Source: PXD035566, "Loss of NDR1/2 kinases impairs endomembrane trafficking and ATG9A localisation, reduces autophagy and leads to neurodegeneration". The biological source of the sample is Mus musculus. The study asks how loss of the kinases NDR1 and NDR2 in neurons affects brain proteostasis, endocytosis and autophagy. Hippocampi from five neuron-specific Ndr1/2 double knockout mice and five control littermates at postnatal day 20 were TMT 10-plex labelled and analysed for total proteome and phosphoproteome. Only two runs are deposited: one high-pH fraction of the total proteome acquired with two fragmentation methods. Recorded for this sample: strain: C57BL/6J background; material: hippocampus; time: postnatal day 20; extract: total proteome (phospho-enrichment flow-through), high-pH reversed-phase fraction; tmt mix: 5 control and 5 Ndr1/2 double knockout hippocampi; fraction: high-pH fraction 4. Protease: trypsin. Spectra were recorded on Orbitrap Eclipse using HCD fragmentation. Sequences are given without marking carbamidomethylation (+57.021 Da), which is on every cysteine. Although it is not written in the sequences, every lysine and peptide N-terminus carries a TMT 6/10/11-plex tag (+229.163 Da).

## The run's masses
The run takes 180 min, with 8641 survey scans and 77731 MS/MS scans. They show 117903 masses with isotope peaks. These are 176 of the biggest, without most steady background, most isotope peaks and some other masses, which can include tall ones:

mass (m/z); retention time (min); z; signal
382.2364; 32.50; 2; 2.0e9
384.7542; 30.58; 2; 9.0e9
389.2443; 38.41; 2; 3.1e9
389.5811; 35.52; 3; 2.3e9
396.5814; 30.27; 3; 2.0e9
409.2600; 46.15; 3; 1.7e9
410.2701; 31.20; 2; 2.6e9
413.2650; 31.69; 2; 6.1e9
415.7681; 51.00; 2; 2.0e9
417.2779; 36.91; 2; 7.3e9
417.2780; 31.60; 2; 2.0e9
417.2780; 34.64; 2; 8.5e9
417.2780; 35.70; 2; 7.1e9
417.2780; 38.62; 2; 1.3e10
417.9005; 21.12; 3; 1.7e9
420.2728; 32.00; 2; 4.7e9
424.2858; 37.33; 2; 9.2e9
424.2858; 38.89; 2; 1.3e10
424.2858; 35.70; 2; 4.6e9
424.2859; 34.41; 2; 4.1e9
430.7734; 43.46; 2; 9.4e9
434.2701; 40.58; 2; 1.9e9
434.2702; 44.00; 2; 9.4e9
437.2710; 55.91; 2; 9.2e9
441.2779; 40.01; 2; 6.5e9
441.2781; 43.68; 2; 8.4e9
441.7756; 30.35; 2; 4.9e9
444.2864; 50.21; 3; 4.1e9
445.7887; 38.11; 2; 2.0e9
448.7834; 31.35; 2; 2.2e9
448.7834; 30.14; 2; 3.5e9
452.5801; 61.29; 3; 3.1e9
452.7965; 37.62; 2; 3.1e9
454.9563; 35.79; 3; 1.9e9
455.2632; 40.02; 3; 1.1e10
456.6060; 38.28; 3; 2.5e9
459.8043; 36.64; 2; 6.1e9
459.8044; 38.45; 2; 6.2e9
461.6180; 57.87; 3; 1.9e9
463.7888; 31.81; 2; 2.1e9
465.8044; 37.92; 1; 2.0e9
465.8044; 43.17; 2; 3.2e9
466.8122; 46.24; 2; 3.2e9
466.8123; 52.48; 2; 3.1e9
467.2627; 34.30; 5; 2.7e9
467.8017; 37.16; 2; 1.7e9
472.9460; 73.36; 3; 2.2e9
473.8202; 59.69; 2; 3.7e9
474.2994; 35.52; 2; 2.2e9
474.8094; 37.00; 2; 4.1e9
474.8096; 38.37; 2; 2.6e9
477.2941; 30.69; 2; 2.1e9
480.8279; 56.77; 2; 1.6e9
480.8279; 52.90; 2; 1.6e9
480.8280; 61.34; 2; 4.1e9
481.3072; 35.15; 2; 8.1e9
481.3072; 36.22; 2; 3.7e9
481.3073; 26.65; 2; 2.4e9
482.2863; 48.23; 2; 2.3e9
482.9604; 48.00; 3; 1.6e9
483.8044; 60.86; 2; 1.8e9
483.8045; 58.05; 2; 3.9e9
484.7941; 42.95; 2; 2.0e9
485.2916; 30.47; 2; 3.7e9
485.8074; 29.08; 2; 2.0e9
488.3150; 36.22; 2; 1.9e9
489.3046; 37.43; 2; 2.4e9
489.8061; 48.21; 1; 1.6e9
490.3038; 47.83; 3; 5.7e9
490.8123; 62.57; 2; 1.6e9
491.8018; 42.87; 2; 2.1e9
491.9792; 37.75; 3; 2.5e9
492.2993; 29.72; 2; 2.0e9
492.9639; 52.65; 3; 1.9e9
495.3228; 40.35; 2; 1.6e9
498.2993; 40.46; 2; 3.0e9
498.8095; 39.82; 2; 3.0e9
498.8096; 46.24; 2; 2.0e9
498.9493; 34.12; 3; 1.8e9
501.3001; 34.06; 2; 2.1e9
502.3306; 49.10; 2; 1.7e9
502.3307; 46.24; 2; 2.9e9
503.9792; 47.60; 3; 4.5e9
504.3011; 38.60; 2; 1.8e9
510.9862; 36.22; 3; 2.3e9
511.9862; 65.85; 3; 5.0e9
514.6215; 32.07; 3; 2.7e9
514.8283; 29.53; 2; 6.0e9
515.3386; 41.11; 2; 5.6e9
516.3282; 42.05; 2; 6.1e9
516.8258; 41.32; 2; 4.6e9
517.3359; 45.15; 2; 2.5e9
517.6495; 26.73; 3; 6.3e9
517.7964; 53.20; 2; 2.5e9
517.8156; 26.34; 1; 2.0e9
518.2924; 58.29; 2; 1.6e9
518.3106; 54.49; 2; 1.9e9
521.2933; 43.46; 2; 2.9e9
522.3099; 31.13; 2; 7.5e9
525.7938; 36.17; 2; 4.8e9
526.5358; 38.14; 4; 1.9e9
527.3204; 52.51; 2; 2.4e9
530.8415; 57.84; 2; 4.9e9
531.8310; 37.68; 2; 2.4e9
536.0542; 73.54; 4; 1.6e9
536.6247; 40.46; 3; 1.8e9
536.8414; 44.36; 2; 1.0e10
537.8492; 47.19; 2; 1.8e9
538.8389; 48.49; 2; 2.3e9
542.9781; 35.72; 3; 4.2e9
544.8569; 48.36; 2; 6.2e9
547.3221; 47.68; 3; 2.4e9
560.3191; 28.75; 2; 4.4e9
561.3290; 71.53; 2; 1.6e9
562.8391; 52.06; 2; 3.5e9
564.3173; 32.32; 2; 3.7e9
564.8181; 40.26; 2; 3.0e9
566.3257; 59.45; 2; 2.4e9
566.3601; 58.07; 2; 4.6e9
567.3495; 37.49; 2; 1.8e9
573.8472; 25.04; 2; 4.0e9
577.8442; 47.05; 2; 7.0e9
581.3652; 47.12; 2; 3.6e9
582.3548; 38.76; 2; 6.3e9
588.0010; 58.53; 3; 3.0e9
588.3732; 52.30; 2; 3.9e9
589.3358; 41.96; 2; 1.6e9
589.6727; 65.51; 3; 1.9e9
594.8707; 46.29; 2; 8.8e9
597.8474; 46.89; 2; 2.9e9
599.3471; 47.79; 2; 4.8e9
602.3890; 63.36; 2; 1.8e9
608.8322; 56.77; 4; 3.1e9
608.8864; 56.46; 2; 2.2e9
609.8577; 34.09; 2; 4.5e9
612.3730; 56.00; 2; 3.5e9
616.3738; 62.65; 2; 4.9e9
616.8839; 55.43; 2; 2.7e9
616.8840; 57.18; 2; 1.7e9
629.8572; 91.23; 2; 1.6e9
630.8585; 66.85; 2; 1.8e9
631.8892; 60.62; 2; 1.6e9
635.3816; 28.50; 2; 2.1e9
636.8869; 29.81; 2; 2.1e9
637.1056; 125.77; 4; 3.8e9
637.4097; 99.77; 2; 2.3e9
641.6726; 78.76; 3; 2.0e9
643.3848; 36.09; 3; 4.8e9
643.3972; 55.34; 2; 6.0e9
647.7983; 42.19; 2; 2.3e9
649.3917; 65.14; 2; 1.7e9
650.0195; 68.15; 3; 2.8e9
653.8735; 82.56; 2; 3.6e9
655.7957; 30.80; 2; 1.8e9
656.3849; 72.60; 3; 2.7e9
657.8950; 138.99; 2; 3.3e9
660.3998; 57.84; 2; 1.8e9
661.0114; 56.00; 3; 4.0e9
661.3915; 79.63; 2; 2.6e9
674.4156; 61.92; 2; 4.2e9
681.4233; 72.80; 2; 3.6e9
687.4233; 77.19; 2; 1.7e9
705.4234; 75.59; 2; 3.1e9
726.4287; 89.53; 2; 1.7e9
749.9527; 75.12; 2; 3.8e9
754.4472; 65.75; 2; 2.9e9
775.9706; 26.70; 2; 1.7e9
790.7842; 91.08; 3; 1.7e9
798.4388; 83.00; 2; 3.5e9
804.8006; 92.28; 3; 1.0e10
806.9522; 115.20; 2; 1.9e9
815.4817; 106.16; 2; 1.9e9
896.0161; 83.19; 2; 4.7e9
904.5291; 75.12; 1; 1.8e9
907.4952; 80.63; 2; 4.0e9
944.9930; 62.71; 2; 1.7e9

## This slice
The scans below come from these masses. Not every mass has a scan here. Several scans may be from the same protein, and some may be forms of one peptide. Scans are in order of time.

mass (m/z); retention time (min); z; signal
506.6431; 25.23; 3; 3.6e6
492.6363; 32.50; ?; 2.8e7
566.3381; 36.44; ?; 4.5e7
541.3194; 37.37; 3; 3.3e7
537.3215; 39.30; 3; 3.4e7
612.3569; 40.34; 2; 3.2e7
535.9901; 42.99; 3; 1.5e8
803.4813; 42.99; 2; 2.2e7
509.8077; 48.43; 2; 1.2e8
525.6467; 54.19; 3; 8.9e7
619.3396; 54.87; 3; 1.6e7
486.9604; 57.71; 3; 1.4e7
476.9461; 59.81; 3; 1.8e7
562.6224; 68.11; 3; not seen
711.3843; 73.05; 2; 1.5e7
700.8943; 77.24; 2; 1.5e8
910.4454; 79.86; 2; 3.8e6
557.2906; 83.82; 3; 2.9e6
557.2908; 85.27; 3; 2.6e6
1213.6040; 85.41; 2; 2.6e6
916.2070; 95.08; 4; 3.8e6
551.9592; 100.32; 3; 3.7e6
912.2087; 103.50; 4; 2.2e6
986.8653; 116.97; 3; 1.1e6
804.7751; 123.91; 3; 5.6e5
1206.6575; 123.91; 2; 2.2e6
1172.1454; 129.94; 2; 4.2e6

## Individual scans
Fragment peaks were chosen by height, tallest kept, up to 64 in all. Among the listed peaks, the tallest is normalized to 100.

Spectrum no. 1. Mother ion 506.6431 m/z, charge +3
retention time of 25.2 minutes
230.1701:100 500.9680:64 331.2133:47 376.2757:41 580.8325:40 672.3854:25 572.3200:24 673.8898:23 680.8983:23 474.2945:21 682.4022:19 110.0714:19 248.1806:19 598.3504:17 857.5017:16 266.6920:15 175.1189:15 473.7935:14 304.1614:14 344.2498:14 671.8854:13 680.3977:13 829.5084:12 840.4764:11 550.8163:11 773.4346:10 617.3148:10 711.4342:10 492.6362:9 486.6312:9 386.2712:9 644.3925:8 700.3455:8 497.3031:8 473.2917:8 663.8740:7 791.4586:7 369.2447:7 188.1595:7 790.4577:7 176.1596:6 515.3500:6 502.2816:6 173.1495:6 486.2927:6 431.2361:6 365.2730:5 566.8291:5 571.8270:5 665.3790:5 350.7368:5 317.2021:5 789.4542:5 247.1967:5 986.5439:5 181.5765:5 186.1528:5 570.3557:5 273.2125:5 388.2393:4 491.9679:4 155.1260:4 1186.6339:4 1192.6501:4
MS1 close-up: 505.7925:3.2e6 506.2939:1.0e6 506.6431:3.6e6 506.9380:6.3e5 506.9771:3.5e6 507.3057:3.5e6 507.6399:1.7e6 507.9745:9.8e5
Fragment matches:
intact tag	230.1701
y2^2	266.6920
y3^2	331.2133
y1	376.2757
b1	386.2712
b2-NH3	497.3031
precursor-NH3^3	500.9680
y2-NH3	515.3500
y7^2	566.8291
b7^2	571.8270
b3-NH3	598.3504
y3-NH3	644.3925
b4-NH3	711.4342
y4-NH3	773.4346
y4	790.4577
a5	829.5084
b5-NH3	840.4764
b5	857.5017
b6	986.5439
Likeliest peptide: RQTIEERK [confident, 99%]
Source protein: Eukaryotic translation initiation factor 3 subunit A (Eif3a, P23116)

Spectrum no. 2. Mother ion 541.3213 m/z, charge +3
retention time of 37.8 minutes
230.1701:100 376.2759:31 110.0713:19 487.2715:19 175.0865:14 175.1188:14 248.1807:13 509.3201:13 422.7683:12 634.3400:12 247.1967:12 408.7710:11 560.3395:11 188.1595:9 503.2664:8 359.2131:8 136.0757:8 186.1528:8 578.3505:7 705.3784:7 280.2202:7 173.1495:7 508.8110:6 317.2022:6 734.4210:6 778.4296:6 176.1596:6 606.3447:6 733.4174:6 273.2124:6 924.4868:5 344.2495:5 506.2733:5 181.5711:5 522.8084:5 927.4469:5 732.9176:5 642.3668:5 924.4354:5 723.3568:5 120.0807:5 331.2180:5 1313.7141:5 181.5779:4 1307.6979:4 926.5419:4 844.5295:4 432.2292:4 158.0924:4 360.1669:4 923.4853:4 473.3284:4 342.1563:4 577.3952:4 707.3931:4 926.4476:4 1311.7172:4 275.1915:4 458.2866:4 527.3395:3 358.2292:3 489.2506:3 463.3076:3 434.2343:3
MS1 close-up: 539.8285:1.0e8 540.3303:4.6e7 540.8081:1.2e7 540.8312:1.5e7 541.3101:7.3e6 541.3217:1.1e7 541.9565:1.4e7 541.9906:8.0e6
Fragment matches:
intact tag	230.1701
y1	376.2759
b3^2	422.7683
b4^2	458.2866
b5^2	522.8084
y2-H2O	560.3395
y2	578.3505
y3	707.3931
y4	778.4296
b3	844.5295
Likeliest peptide: KQEAEW(ox)K [possible, 40%] / something else [possible, 60%]
Source protein: Clathrin light chain A (Clta, O08585), if the peptide is right

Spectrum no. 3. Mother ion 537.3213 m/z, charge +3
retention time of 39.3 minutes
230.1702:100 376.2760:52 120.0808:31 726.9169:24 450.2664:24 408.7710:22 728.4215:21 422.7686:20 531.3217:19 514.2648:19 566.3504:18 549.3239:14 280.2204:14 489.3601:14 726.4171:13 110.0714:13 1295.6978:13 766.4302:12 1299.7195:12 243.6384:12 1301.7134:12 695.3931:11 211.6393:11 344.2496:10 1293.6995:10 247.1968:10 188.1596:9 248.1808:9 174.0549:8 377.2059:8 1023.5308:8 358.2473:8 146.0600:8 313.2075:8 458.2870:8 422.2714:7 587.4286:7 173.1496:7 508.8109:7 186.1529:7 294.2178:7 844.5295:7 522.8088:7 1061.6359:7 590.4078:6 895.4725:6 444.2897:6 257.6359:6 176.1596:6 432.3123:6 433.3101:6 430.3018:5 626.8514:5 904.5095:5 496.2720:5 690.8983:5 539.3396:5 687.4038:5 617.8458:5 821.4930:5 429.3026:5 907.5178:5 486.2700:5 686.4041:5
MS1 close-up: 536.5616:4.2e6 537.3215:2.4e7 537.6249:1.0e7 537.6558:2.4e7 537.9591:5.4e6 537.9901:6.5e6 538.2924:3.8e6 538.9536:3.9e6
Fragment matches:
intact tag	230.1702
b1^2	294.2178
b2^2	358.2473
y1	376.2760
b3^2	422.7686
b4^2	458.2870
b5^2	522.8088
precursor-H2O^3	531.3217
y2-NH3	549.3239
y2	566.3504
b1	587.4286
b6^2	617.8458
y3	695.3931
y4	766.4302
b3	844.5295
y5	895.4725
y6	1023.5308
Likeliest peptide: KQEAEW(kyn)K [probable, 90%]
Source protein: Clathrin light chain A (Clta, O08585)

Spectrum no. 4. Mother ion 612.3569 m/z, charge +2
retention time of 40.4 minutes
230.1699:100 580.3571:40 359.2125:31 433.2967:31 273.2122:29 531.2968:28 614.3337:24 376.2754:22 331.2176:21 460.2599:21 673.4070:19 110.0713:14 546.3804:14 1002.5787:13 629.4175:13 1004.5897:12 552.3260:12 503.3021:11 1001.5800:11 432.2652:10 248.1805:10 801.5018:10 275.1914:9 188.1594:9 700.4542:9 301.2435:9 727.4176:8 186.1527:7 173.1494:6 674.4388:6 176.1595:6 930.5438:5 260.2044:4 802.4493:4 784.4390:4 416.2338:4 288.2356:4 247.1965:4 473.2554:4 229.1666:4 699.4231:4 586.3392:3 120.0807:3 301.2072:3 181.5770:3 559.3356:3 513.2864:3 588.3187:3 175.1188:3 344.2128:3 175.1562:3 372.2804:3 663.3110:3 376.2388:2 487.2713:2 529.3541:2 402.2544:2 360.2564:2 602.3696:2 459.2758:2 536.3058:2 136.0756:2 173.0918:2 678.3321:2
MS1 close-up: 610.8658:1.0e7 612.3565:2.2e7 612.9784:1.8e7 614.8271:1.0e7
Fragment matches:
intact tag	230.1699
a1	331.2176
b1	359.2125
y1	376.2754
a2	432.2652
y2	433.2967
b2	460.2599
a3	503.3021
b3-H2O	513.2864
y3-NH3	529.3541
b3	531.2968
y3	546.3804
precursor-CH4SO^2	580.3571
b4-CH4SO	614.3337
y4-CH4SO	629.4175
b4	678.3321
y5-CH4SO	700.4542
b5-CH4SO	727.4176
b6-CH4SO	784.4390
y6-CH4SO	801.5018
Likeliest peptide: ETAM(ox)IGK [confident, 99%]
Source protein: Striatin (Strn, O55106)

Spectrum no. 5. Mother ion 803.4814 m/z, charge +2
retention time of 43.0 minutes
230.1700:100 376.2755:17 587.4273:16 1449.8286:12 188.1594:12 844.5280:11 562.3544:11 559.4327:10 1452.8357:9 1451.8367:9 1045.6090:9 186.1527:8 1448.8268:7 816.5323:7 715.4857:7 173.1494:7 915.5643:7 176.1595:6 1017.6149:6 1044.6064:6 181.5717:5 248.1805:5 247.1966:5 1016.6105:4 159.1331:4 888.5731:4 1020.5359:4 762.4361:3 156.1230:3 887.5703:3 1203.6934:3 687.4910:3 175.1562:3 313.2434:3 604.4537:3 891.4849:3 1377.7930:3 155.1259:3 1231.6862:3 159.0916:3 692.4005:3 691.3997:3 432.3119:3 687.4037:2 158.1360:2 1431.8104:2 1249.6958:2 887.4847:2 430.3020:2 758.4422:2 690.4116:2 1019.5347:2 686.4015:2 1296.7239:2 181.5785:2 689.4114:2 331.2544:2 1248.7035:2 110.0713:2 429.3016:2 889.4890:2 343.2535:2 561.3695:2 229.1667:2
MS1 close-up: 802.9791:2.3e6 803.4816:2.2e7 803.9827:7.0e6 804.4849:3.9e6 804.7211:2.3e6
Relative to scan 3, this peptide measures about 3.99 Da lighter. The peaks in common include that scan's b1, b3 and y1. Shifted by that mass: scan 3's y2 to 562.3544, y3 to 691.3997, y4 to 762.4361, y6 to 1019.5347.
Fragment matches:
imm W	159.0916
intact tag	230.1700
y1	376.2755
a1	559.4327
y2	562.3544
b1	587.4273
a2	687.4910
y3	691.3997
b2	715.4857
y4	762.4361
a3	816.5323
b3	844.5280
a4	887.5703
a4 isotope	888.5731
b4	915.5643
a5	1016.6105
y6	1019.5347
b5	1044.6064
Likeliest peptide: KQEAEWK [confident, 99%]
Source protein: Clathrin light chain A (Clta, O08585)

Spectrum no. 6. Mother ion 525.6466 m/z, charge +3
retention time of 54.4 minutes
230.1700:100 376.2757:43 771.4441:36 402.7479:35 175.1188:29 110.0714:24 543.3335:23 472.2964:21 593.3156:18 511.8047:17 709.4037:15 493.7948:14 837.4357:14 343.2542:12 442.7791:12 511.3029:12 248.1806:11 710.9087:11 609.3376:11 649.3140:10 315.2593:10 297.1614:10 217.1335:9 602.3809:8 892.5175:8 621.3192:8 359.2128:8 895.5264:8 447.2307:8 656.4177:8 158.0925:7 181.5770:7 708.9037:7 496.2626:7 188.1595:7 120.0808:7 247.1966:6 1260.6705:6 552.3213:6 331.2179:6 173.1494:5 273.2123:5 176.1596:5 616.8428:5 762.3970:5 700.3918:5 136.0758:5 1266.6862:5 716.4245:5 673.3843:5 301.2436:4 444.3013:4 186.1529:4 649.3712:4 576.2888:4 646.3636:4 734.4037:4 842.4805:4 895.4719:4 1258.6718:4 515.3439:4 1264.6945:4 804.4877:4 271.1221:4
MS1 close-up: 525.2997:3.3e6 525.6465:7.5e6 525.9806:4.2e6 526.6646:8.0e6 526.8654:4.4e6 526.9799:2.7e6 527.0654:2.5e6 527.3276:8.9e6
Fragment matches:
intact tag	230.1700
a1	315.2593
b1	343.2542
y1	376.2757
y5^2	402.7479
a2	444.3013
b2	472.2964
a3	515.3439
b3	543.3335
y8^2	552.3213
y3-NH3	602.3809
y9^2	616.8428
b4	656.4177
y4-NH3	716.4245
b5	771.4441
y5	804.4877
b6	842.4805
Likeliest peptide: LEALDANSRK [confident, 99%]
Source protein: Clathrin light chain A (Clta, O08585)

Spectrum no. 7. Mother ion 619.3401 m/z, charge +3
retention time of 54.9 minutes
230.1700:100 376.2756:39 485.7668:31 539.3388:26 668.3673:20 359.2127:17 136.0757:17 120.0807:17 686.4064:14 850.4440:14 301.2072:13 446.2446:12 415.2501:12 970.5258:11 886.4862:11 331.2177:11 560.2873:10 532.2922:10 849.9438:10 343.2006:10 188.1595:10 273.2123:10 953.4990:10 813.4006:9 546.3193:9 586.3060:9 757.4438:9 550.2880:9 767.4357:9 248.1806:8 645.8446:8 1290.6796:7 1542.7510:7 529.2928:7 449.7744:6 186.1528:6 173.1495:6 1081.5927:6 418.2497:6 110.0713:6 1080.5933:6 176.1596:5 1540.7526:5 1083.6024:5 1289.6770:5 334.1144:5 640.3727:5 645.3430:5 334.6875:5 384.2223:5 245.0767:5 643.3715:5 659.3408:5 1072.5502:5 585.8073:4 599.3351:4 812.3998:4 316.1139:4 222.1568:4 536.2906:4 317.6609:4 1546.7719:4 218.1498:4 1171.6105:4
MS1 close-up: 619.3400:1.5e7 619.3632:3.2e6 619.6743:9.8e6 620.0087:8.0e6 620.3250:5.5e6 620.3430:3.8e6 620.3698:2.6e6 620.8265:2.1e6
Fragment matches:
imm F	120.0807
imm Y	136.0757
intact tag	230.1700
int. DE	245.0767
a1	273.2123
b1	301.2072
int. ADE	316.1139
b4-NH3^2	334.6875
b4^2	343.2006
y1	376.2756
b5-NH3^2	384.2223
b2	415.2501
b7^2	485.7668
b3	529.2928
y2	539.3388
b8^2	550.2880
b9^2	585.8073
b10^2	659.3408
b4-NH3	668.3673
y3	686.4064
y4	757.4438
b5-NH3	767.4357
y5	886.4862
b7-NH3	953.4990
b7	970.5258
y7	1072.5502
y8	1171.6105
Likeliest peptide: ANNRVADEAFYK [confident, 99%]
Source protein: Clathrin light chain A (Clta, O08585)

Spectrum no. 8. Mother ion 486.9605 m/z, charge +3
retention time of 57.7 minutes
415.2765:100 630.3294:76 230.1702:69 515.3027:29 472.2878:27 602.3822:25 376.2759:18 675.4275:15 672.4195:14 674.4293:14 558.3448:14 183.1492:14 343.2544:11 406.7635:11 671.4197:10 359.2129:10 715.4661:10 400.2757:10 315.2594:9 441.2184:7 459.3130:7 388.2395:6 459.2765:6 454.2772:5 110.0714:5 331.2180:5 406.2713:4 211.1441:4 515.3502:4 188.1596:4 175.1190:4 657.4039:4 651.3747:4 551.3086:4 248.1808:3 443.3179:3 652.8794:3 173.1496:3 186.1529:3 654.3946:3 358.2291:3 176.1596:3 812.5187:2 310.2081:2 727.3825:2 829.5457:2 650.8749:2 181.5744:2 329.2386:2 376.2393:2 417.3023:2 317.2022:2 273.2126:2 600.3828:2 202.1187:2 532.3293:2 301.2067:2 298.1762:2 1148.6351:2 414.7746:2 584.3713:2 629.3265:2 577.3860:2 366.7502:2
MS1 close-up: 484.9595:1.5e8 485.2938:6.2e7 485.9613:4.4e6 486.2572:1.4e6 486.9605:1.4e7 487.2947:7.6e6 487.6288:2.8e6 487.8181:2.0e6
Fragment matches:
int. PL-CO	183.1492
int. PL	211.1441
intact tag	230.1702
int. PLS	298.1762
y3-H2O^2	301.2067
y3^2	310.2081
a1	315.2594
b1	343.2544
y4^2	366.7502
y1	376.2759
b2	400.2757
y5-H2O^2	406.2713
y5-NH3^2	406.7635
y5^2	415.2765
int. PLSR	454.2772
b3	515.3027
y2-NH3	515.3502
y3-NH3	602.3822
b4	630.3294
y4-NH3	715.4661
b5	727.3825
y5-NH3	812.5187
y5	829.5457
Likeliest peptide: LGDDPLSRK [confident, 99%]
Source protein: Eukaryotic translation initiation factor 3 subunit A (Eif3a, P23116)

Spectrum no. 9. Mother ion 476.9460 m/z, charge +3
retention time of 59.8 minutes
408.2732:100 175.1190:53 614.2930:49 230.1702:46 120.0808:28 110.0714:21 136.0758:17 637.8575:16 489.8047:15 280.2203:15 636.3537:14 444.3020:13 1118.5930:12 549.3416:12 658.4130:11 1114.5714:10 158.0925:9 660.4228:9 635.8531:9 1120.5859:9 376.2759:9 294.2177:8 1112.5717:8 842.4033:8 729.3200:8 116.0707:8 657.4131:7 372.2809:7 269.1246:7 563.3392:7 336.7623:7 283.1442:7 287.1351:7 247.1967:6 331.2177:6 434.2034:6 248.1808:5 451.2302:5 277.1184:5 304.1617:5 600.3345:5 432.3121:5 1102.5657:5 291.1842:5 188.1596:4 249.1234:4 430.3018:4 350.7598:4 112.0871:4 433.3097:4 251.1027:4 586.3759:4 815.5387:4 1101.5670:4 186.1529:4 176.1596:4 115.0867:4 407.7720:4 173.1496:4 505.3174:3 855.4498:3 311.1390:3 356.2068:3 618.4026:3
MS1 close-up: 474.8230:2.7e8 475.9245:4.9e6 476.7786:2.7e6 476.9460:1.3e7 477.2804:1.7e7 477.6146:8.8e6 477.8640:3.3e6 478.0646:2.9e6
Fragment matches:
imm R-NH3	112.0871
imm F	120.0808
imm Y	136.0758
y1-NH3	158.0925
y1	175.1190
intact tag	230.1702
int. FE-CO	249.1234
int. FE	277.1184
int. YF-CO	283.1442
y2-NH3	287.1351
b1^2	294.2177
y2	304.1617
int. YF	311.1390
b2^2	350.7598
b3^2	408.2732
y3-NH3	434.2034
y3	451.2302
b4^2	489.8047
b5^2	563.3392
y4	614.2930
y5	729.3200
b3	815.5387
y6	842.4033
Likeliest peptide: KIDYFER [confident, 99%]
Source protein: Eukaryotic translation initiation factor 3 subunit A (Eif3a, P23116)

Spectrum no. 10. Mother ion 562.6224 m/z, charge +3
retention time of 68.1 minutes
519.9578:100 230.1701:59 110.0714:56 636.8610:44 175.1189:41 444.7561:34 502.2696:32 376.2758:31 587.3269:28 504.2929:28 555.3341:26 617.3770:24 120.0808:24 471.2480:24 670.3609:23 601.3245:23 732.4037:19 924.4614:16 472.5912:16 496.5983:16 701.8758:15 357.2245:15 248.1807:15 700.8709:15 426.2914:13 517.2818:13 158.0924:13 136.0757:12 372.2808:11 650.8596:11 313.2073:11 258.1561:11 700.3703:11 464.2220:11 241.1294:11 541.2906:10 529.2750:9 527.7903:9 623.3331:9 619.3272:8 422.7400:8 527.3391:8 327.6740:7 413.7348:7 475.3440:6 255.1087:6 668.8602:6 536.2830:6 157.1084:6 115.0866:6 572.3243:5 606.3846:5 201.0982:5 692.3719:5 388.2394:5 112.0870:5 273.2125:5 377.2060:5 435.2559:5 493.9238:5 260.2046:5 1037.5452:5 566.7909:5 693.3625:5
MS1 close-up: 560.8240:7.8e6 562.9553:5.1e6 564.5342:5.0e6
Fragment matches:
imm R-NH3	112.0870
imm F	120.0808
y1-H2O	157.1084
y1-NH3	158.0924
y1	175.1189
intact tag	230.1701
y2-CH4SO	258.1561
y3-CH4SO	357.2245
b1	377.2060
b2-CH4SO	426.2914
y4-CH4SO	504.2929
precursor-CH4SO^3	541.2906
b3-CH4SO	555.3341
b3-H2O	601.3245
y5-CH4SO	617.3770
b3	619.3272
b4-CH4SO	670.3609
y6-CH4SO	732.4037
Likeliest peptide: M(ox)LEDRDLFVM(ox)R [probable, 90%]
Source protein: Eukaryotic translation initiation factor 3 subunit A (Eif3a, P23116)

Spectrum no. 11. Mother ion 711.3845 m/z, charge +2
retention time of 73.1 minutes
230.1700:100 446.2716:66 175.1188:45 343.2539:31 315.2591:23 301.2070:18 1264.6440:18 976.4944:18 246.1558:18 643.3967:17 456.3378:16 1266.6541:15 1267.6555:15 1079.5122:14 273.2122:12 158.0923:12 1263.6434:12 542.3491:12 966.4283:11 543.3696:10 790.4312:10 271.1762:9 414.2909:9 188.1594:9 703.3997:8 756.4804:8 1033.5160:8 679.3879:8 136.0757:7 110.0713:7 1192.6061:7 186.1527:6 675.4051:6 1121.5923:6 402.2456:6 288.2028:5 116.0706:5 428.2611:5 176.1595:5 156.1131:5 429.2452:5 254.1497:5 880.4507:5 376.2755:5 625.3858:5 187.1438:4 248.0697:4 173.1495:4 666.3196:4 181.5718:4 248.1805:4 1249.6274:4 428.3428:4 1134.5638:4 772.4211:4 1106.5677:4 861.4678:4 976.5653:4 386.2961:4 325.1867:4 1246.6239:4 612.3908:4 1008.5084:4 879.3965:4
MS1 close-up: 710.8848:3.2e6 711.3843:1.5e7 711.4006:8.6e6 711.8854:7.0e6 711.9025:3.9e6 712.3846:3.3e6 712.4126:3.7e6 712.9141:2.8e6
Fragment matches:
y1-NH3	158.0923
y1	175.1188
intact tag	230.1700
int. SC	248.0697
y2-NH3	271.1762
y2	288.2028
a1	315.2591
b1	343.2539
y4-H2O	428.2611
a2	428.3428
y4-NH3	429.2452
y4	446.2716
b2	456.3378
b3	543.3696
a4	675.4051
b4	703.3997
b5-H2O	772.4211
b5	790.4312
b6	861.4678
y8	879.3965
y9	966.4283
b7	976.4944
b8	1033.5160
y10	1079.5122
a9	1106.5677
b9	1134.5638
Likeliest peptide: LLSCSADGTLR [possible, 60%] / LLSCSADGTIR [unlikely, 35%]
I/L variants: identical fragment masses.
Source protein: Striatin (Strn, O55106) (or a close relative)

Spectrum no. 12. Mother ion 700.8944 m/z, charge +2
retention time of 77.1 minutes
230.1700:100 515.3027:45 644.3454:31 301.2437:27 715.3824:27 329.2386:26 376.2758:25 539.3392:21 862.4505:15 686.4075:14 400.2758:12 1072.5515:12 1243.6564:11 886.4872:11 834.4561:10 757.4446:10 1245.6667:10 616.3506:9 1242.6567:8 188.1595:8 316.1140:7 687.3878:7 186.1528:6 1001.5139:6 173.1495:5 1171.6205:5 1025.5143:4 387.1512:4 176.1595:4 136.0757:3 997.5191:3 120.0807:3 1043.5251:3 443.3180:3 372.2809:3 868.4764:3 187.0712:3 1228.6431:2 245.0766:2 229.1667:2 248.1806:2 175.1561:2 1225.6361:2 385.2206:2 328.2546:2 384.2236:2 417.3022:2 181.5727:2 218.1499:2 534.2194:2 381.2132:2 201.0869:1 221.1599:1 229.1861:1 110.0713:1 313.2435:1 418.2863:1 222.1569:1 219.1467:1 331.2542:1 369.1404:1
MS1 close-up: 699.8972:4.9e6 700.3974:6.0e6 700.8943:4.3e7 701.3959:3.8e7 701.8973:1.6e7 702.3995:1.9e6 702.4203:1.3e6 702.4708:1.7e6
Relative to scan 7, this peptide measures about 455.22 Da lighter. Recurring here: scan 7's y1, y2, y3, y4, y5 and y7. Moved by the same mass: that scan's b7 to 515.3027 (b3 here).
Fragment matches:
imm F	120.0807
imm Y	136.0757
int. AD	187.0712
int. EA	201.0869
intact tag	230.1700
int. DE	245.0766
a1	301.2437
int. ADE	316.1140
b1	329.2386
a2	372.2809
y1	376.2758
int. ADEA	387.1512
b2	400.2758
b3	515.3027
y2	539.3392
a4	616.3506
b4	644.3454
y3	686.4075
a5	687.3878
b5	715.3824
y4	757.4446
a6	834.4561
b6	862.4505
y5-H2O	868.4764
y5	886.4872
a7	997.5191
y6	1001.5139
b7	1025.5143
y7	1072.5515
Likeliest peptide: VADEAFYK [confident, 99%]
Source protein: Clathrin light chain A (Clta, O08585)

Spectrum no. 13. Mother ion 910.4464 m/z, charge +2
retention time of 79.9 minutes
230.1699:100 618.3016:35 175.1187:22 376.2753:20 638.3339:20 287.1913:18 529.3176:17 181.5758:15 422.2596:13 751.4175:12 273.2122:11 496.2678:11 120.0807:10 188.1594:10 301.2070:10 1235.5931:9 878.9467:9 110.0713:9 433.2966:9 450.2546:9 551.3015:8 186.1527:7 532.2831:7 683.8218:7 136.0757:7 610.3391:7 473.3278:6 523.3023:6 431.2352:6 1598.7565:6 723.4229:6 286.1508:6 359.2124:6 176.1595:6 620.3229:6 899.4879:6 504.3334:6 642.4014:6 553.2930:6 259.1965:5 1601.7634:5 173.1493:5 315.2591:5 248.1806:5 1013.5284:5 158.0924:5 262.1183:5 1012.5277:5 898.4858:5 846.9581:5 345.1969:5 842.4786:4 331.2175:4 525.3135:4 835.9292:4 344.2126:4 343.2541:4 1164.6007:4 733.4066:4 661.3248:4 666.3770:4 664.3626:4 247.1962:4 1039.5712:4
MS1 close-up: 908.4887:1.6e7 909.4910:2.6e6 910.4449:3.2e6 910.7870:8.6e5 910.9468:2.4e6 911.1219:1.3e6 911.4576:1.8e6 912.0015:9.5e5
Fragment matches:
imm F	120.0807
imm Y	136.0757
y1-NH3	158.0924
y1	175.1187
intact tag	230.1699
a1	259.1965
y2-NH3	286.1508
b1	287.1913
a2	422.2596
y3	431.2352
b2	450.2546
a3	523.3023
y4	532.2831
b3	551.3015
a4	610.3391
b4-H2O	620.3229
b4	638.3339
y5	661.3248
a5	723.4229
b5-H2O	733.4066
b5	751.4175
b6	898.4858
b7	1012.5277
b7 isotope	1013.5284
Likeliest peptide: GYTSIFNM(ox)ETQQR [confident, 99%]
Source protein: Striatin (Strn, O55106)

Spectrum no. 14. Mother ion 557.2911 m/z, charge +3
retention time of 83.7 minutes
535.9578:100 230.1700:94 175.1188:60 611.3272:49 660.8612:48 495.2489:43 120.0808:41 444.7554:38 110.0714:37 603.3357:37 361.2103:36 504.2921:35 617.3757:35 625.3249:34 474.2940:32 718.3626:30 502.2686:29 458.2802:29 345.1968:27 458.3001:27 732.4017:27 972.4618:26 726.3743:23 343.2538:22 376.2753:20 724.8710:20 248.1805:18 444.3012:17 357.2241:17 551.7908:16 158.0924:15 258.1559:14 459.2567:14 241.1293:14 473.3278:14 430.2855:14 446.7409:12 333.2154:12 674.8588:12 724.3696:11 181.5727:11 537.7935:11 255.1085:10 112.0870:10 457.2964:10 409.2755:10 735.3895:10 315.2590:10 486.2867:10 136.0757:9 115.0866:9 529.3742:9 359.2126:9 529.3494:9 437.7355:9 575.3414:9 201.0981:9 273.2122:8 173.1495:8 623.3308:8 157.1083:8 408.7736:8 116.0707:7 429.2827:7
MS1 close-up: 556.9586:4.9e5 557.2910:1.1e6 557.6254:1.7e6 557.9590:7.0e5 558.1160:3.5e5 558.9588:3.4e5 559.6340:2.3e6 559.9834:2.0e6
Against scan 10, the neutral mass is about 15.99 Da lighter. The peaks in common include scan 10's y1. Shifted by that mass: scan 10's b1 to 361.2103, b3 to 603.3357.
Fragment matches:
imm R-NH3	112.0870
imm F	120.0808
y1-H2O	157.1083
y1-NH3	158.0924
y1	175.1188
intact tag	230.1700
y2-CH4SO	258.1559
a1	333.2154
y3-CH4SO	357.2241
b1	361.2103
b5^2	437.7355
b2	474.2940
b6^2	495.2489
y4-CH4SO	504.2921
precursor-CH4SO^3	535.9578
b7^2	551.7908
a3	575.3414
b3	603.3357
y5-CH4SO	617.3757
b8^2	625.3249
b9^2	674.8588
b4	718.3626
y6-CH4SO	732.4017
b6-NH3	972.4618
Likeliest peptide: MLEDRDLFVM(ox)R [confident, 99%]
Source protein: Eukaryotic translation initiation factor 3 subunit A (Eif3a, P23116)

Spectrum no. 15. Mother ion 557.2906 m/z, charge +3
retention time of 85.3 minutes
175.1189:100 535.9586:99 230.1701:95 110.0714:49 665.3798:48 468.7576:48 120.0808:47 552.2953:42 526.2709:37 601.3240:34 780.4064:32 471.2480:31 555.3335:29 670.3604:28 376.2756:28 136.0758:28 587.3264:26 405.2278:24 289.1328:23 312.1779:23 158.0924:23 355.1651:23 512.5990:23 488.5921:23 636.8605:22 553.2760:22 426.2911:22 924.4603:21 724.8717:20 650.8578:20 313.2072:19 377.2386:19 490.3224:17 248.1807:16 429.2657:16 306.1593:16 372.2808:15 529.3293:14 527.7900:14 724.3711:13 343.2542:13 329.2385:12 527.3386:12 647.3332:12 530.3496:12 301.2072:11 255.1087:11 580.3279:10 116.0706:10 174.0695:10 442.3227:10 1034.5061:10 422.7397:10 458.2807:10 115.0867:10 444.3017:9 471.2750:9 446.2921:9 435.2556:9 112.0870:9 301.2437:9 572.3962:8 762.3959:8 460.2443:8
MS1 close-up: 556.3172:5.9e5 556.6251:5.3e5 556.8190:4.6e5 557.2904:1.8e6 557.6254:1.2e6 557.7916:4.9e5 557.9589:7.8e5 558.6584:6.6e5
Fragment matches:
imm R-NH3	112.0870
imm F	120.0808
y1-NH3	158.0924
y1	175.1189
intact tag	230.1701
y2-NH3	289.1328
y2	306.1593
y3	405.2278
b2-CH4SO	426.2911
y7-NH3^2	460.2443
y7^2	468.7576
y8^2	526.2709
precursor-CH4SO^3	535.9586
y4	552.2953
b3-CH4SO	555.3335
b3-H2O	601.3240
y10^2	647.3332
y5	665.3798
b4-CH4SO	670.3604
y6-H2O	762.3959
y6	780.4064
y8-NH3	1034.5061
Likeliest peptide: M(ox)LEDRDLFVMR [confident, 99%]
Source protein: Eukaryotic translation initiation factor 3 subunit A (Eif3a, P23116)

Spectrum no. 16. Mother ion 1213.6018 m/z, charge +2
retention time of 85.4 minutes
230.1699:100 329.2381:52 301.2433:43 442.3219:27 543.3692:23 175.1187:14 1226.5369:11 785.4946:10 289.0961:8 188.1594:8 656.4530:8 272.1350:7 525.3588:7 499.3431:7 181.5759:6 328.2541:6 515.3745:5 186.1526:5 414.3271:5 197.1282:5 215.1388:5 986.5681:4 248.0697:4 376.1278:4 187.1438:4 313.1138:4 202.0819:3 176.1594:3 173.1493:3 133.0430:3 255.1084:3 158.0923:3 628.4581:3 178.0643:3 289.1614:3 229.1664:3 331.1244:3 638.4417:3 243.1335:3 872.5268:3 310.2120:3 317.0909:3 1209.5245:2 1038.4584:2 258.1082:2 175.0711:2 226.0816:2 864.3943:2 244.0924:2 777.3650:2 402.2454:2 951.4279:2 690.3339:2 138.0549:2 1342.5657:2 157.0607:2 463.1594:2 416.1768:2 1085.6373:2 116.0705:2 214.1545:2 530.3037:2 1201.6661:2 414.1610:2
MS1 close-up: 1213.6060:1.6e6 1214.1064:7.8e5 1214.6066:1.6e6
Fragment matches:
imm C(cam)	133.0430
int. SS-H2O	157.0607
y1-NH3	158.0923
int. SS	175.0711
y1	175.1187
int. LT-CO	187.1438
int. LT-H2O	197.1282
int. SN	202.0819
int. LT	215.1388
intact tag	230.1699
int. LE	243.1335
int. SC	248.0697
y2-NH3	272.1350
int. CQ	289.0961
y2	289.1614
a1	301.2433
int. ESN-H2O	313.1138
b1	329.2381
int. ESN	331.1244
int. SCQ	376.1278
y3	402.2454
a2	414.3271
int. SNVD	416.1768
b2	442.3219
int. SSCQ	463.1594
a3	515.3745
b3-H2O	525.3588
y4	530.3037
b3	543.3692
a4	628.4581
b4-H2O	638.4417
b4	656.4530
y5	690.3339
y6	777.3650
b5	785.4946
y7	864.3943
b6	872.5268
y8	951.4279
b7	986.5681
y9	1038.4584
b8	1085.6373
y11-NH3	1209.5245
y11	1226.5369
Likeliest peptide: VLTLESNVDSTSSSSCQINR [confident, 99%]
Source protein: Striatin (Strn, O55106)

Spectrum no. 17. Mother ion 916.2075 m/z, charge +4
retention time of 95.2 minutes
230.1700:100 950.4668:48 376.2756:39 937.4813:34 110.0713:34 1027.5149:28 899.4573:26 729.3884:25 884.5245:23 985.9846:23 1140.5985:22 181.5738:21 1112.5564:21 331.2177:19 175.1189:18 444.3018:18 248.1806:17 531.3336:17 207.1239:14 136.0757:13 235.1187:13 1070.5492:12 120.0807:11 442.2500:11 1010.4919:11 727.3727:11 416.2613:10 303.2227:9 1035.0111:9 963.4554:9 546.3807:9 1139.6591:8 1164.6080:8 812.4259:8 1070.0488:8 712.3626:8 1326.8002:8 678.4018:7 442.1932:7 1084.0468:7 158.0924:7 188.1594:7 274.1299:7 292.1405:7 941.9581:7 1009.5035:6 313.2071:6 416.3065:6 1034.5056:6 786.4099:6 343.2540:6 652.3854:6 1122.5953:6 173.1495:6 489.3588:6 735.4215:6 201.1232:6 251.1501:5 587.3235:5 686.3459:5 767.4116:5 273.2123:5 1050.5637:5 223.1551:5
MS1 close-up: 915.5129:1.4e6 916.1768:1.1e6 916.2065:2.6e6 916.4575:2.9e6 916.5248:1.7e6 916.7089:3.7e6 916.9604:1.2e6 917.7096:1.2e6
Fragment matches:
imm H	110.0713
imm F	120.0807
imm Y	136.0757
y1-NH3	158.0924
y1	175.1189
int. LS	201.1232
int. PH-CO	207.1239
int. HL-CO	223.1551
intact tag	230.1700
int. PH	235.1187
int. HL	251.1501
int. GPH	292.1405
a1	303.2227
b1	331.2177
y3	416.2613
a2	416.3065
int. PSEQ	442.1932
b2	444.3018
b3	531.3336
b4	678.4018
y6-NH3	712.3626
y6	729.3884
b5	735.4215
y7-CH4SO	812.4259
y8-CH4SO	899.4573
b7	937.4813
b15-NH3^2	941.9581
b15^2	950.4668
y8	963.4554
b16^2	985.9846
y9-CH4SO	1027.5149
b17^2	1034.5056
b17^2 isotope	1035.0111
b8	1050.5637
b18^2	1084.0468
b19^2	1112.5564
y10-CH4SO	1140.5985
b9	1164.6080
Likeliest peptide: TLSFGSDLNYATREDAPVGPHLQSM(ox)PSEQIR [confident, 99%]
Source protein: Eukaryotic translation initiation factor 3 subunit A (Eif3a, P23116)

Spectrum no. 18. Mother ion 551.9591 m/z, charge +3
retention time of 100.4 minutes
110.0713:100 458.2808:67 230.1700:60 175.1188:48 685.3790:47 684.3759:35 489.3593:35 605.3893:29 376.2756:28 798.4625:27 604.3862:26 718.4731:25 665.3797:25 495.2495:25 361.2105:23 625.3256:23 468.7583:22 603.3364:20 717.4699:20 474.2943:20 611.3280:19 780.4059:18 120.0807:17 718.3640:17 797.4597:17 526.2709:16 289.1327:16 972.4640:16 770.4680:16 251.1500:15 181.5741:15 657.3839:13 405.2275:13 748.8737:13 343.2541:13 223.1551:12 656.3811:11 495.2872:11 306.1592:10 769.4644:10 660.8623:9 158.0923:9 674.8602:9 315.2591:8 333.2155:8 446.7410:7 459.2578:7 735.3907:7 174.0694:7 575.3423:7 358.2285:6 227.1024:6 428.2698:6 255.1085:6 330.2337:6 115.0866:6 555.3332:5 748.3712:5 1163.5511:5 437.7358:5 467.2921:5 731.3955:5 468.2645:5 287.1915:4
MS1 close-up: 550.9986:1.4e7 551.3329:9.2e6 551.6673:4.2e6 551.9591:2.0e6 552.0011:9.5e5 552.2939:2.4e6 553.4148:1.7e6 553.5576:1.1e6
Compared with scan 15, the neutral mass is about 15.99 Da lighter. Recurring here: that scan's y1, y2, y3, y5, y6, y7^2 and y8^2.
Fragment matches:
imm F	120.0807
y1-NH3	158.0923
y1	175.1188
intact tag	230.1700
y2-NH3	289.1327
y2	306.1592
a1	333.2155
b1	361.2105
y3	405.2275
b5^2	437.7358
y7^2	468.7583
b2	474.2943
b6^2	495.2495
y8^2	526.2709
a3	575.3423
b3	603.3364
b8^2	625.3256
y5	665.3797
b9^2	674.8602
b4	718.3640
y6	780.4059
b6-NH3	972.4640
y9-NH3	1163.5511
Likeliest peptide: MLEDRDLFVMR [confident, 99%]
Source protein: Eukaryotic translation initiation factor 3 subunit A (Eif3a, P23116)
Likely interfering peptide: LDPELHLDIK, charge 3, m/z 551.00; its peaks: y1 376.2756, b2 458.2808, y2 489.3593, b3 555.3332, y3 604.3862, b4 684.3759, y4 717.4699, b5 797.4597

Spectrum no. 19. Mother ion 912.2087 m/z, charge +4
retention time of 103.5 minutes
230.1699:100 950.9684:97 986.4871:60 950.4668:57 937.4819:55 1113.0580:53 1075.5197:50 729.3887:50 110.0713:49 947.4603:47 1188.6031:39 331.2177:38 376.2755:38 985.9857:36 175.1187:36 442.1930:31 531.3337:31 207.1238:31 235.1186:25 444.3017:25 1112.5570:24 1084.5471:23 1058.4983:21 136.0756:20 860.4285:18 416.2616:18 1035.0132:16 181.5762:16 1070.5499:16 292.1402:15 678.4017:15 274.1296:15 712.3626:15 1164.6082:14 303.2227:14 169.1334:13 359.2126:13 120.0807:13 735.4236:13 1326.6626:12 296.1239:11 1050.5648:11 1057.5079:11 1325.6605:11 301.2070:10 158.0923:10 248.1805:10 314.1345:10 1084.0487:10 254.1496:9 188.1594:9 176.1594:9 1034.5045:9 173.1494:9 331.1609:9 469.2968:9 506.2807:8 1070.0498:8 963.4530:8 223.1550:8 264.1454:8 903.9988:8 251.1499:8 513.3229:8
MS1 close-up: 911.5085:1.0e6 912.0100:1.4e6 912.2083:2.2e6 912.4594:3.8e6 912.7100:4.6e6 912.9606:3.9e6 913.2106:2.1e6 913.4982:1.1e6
Against scan 17, this peptide measures about 16.00 Da lighter. Shared peaks include scan 17's b15^2, b16^2, b17^2, b18^2, b19^2, y1, y3 and y6. Moved by the same mass: that scan's y8 to 947.4603.
Fragment matches:
imm H	110.0713
imm F	120.0807
imm Y	136.0756
y1-NH3	158.0923
y1	175.1187
int. PH-CO	207.1238
int. HL-CO	223.1550
intact tag	230.1699
int. PH	235.1186
int. HL	251.1499
int. PVG	254.1496
int. GPH	292.1402
int. PSE-H2O	296.1239
a1	303.2227
int. PSE	314.1345
b1	331.2177
y3	416.2616
int. PSEQ	442.1930
b2	444.3017
b3-H2O	513.3229
b3	531.3337
b4	678.4017
y6-NH3	712.3626
y6	729.3887
b5	735.4236
y7	860.4285
b7	937.4819
y8	947.4603
b15^2	950.4668
b15^2 isotope	950.9684
b16^2	985.9857
b16^2 isotope	986.4871
b17^2	1034.5045
b17^2 isotope	1035.0132
b8	1050.5648
y9-H2O	1057.5079
y9-NH3	1058.4983
y9	1075.5197
b18^2	1084.0487
b18^2 isotope	1084.5471
b19^2	1112.5570
b19^2 isotope	1113.0580
b9	1164.6082
y10	1188.6031
y11	1325.6605
y11 isotope	1326.6626
Likeliest peptide: TLSFGSDLNYATREDAPVGPHLQSMPSEQIR [confident, 99%]
Source protein: Eukaryotic translation initiation factor 3 subunit A (Eif3a, P23116)

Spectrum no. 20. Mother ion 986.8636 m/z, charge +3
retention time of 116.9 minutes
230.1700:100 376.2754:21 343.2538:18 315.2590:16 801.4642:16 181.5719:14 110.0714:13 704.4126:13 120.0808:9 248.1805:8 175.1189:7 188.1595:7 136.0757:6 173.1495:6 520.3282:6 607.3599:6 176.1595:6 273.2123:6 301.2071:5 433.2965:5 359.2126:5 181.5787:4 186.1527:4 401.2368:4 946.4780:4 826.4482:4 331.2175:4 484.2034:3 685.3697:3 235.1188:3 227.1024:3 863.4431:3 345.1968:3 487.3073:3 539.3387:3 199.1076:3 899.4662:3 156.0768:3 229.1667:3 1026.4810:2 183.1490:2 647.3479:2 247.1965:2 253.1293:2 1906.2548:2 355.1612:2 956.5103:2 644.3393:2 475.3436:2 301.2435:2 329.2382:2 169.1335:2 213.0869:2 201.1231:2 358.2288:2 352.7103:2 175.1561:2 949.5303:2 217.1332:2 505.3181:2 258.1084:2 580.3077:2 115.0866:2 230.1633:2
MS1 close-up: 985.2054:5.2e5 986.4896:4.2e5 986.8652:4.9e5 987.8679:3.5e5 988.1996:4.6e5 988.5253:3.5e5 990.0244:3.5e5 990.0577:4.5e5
Fragment matches:
imm F	120.0808
intact tag	230.1700
a1	315.2590
b1	343.2538
y5^2	352.7103
int. PEQ	355.1612
y1	376.2754
y6^2	401.2368
y2	433.2965
int. PEQE	484.2034
y3	520.3282
y4	607.3599
y5	704.4126
y6	801.4642
b5	826.4482
b13^2	863.4431
Likeliest peptide: LPEQELSRADEVEALTFPPSSGK [probable, 90%]
Source protein: Striatin (Strn, O55106)

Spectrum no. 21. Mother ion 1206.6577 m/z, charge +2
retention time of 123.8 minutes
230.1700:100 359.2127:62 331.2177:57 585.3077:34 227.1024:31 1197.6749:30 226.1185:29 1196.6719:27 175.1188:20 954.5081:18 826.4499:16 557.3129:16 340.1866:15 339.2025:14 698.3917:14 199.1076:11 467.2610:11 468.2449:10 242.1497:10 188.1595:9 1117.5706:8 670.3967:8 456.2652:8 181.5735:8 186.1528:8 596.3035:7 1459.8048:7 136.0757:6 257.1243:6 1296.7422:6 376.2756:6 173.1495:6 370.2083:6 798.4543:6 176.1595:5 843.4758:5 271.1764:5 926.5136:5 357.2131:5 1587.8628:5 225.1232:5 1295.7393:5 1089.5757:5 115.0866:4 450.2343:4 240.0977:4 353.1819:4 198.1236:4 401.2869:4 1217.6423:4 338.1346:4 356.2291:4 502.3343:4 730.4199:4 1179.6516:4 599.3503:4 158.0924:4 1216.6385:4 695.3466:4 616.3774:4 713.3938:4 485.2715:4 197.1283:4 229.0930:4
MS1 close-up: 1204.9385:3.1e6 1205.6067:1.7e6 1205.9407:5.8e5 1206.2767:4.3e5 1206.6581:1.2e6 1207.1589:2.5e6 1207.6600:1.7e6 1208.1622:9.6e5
Fragment matches:
imm Y	136.0757
y1-NH3	158.0924
y1	175.1188
int. VP	197.1283
int. PQ-CO	198.1236
int. PE-CO	199.1076
int. PQ	226.1185
int. PE	227.1024
int. NN	229.0930
intact tag	230.1700
int. LQ	242.1497
int. QQ	257.1243
y2-NH3	271.1764
a1	331.2177
int. PQL	339.2025
int. PEL	340.1866
b1	359.2127
int. LQQ	370.2083
y3	401.2869
b2	456.2652
int. PQLQ	467.2610
int. PELQ	468.2449
y4	502.3343
a3	557.3129
b3	585.3077
int. PELQQ	596.3035
y5-NH3	599.3503
y5	616.3774
a4	670.3967
int. PQLQNN	695.3466
b4	698.3917
y6-NH3	713.3938
y6	730.4199
a5	798.4543
b5	826.4499
a6	926.5136
b6	954.5081
a7	1089.5757
b7	1117.5706
y10-NH3	1179.6516
y10	1196.6719
y10 isotope	1197.6749
b8	1216.6385
b8 isotope	1217.6423
y11	1295.7393
y11 isotope	1296.7422
Likeliest peptide: EPELQQYVPQLQNNTILR [confident, 99%]
Source protein: Eukaryotic translation initiation factor 3 subunit A (Eif3a, P23116)

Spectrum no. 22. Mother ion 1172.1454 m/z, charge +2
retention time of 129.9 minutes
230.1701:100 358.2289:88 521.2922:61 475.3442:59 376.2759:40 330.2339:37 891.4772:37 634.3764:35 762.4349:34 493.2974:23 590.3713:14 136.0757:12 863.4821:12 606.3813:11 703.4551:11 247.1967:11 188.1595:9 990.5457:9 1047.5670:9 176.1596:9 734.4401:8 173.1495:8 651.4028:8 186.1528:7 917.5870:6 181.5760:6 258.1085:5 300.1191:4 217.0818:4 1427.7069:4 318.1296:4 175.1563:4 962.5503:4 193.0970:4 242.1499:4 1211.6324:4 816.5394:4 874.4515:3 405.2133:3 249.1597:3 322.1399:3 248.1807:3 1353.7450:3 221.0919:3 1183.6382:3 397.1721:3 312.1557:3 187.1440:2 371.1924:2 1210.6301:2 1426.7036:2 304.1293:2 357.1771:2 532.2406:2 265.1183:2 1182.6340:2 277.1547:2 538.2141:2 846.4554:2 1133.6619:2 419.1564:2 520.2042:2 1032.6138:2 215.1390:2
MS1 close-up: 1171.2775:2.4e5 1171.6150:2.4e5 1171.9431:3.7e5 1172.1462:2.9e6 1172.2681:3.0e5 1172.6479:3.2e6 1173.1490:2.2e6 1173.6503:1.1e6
Fragment matches:
imm Y	136.0757
int. TI-CO	187.1440
int. GY-CO	193.0970
int. TI	215.1390
int. TD	217.0818
int. GY	221.0919
intact tag	230.1701
int. LQ	242.1499
int. YL-CO	249.1597
int. QE	258.1085
int. YT	265.1183
int. YL	277.1547
int. TDT-H2O	300.1191
int. GYT-H2O	304.1293
int. TDT	318.1296
int. GYT	322.1399
a1	330.2339
int. QEV	357.1771
b1	358.2289
int. LQE	371.1924
y1	376.2759
int. YLQ	405.2133
y2	475.3442
a2	493.2974
b2	521.2922
y3	590.3713
a3	606.3813
b3	634.3764
y4	703.4551
a4	734.4401
b4	762.4349
y5	816.5394
y13-H2O^2	846.4554
a5	863.4821
b5-NH3	874.4515
b5	891.4772
y6	917.5870
a6	962.5503
b6	990.5457
y7	1032.6138
b7	1047.5670
y8	1133.6619
a8	1182.6340
a8 isotope	1183.6382
b8	1210.6301
y10	1353.7450
b10	1426.7036
Likeliest peptide: QYLQEVGYTDTILDVK [confident, 99%]
Source protein: Striatin (Strn, O55106)

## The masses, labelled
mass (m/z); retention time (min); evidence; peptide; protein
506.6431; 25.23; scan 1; RQTIEERK; Eif3a
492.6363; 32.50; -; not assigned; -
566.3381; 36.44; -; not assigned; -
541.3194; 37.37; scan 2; KQEAEW(ox)K (only a guess); Clta, if the peptide is right
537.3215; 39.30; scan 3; KQEAEW(kyn)K; Clta
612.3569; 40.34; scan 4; ETAM(ox)IGK; Strn
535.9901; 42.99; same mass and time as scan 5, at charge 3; KQEAEWK; Clta
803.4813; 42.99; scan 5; KQEAEWK; Clta
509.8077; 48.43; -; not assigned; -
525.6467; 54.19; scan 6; LEALDANSRK; Clta
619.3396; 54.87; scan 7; ANNRVADEAFYK; Clta
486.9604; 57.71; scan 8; LGDDPLSRK; Eif3a
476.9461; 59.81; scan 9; KIDYFER; Eif3a
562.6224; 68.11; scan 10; M(ox)LEDRDLFVM(ox)R; Eif3a
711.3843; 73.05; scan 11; LLSCSADGTLR (I or L uncertain); Strn (or a close relative)
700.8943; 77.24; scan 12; VADEAFYK; Clta
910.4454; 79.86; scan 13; GYTSIFNM(ox)ETQQR; Strn
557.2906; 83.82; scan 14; MLEDRDLFVM(ox)R; Eif3a
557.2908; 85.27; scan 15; M(ox)LEDRDLFVMR; Eif3a
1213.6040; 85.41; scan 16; VLTLESNVDSTSSSSCQINR; Strn
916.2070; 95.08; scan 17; TLSFGSDLNYATREDAPVGPHLQSM(ox)PSEQIR; Eif3a
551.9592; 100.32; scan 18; MLEDRDLFVMR; Eif3a
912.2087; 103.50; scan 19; TLSFGSDLNYATREDAPVGPHLQSMPSEQIR; Eif3a
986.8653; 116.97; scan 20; LPEQELSRADEVEALTFPPSSGK; Strn
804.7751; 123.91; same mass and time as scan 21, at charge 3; EPELQQYVPQLQNNTILR; Eif3a
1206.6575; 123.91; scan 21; EPELQQYVPQLQNNTILR; Eif3a
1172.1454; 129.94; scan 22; QYLQEVGYTDTILDVK; Strn

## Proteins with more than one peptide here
- Scans 1, 8, 9, 10, 14, 15, 17, 18, 19 and 21: 6 peptides of Eukaryotic translation initiation factor 3 subunit A (Eif3a, P23116). These scans cover residues 421-438, 490-520, 572-579, 694-700, 753-763 and 878-886 of its 1344 residues.
- Scans 3, 5, 6, 7 and 12: 4 peptides of Clathrin light chain A (Clta, O08585). These scans cover residues 120-135 and 158-169 of its 235 residues. Scan 2 may belong here too.
- Scans 4, 11, 13, 16, 20 and 22: 6 peptides of Striatin (Strn, O55106). These scans cover residues 164-179, 215-221, 385-407, 584-594 and 637-669 of its 780 residues. 1 of the peptides could also come from a close relative.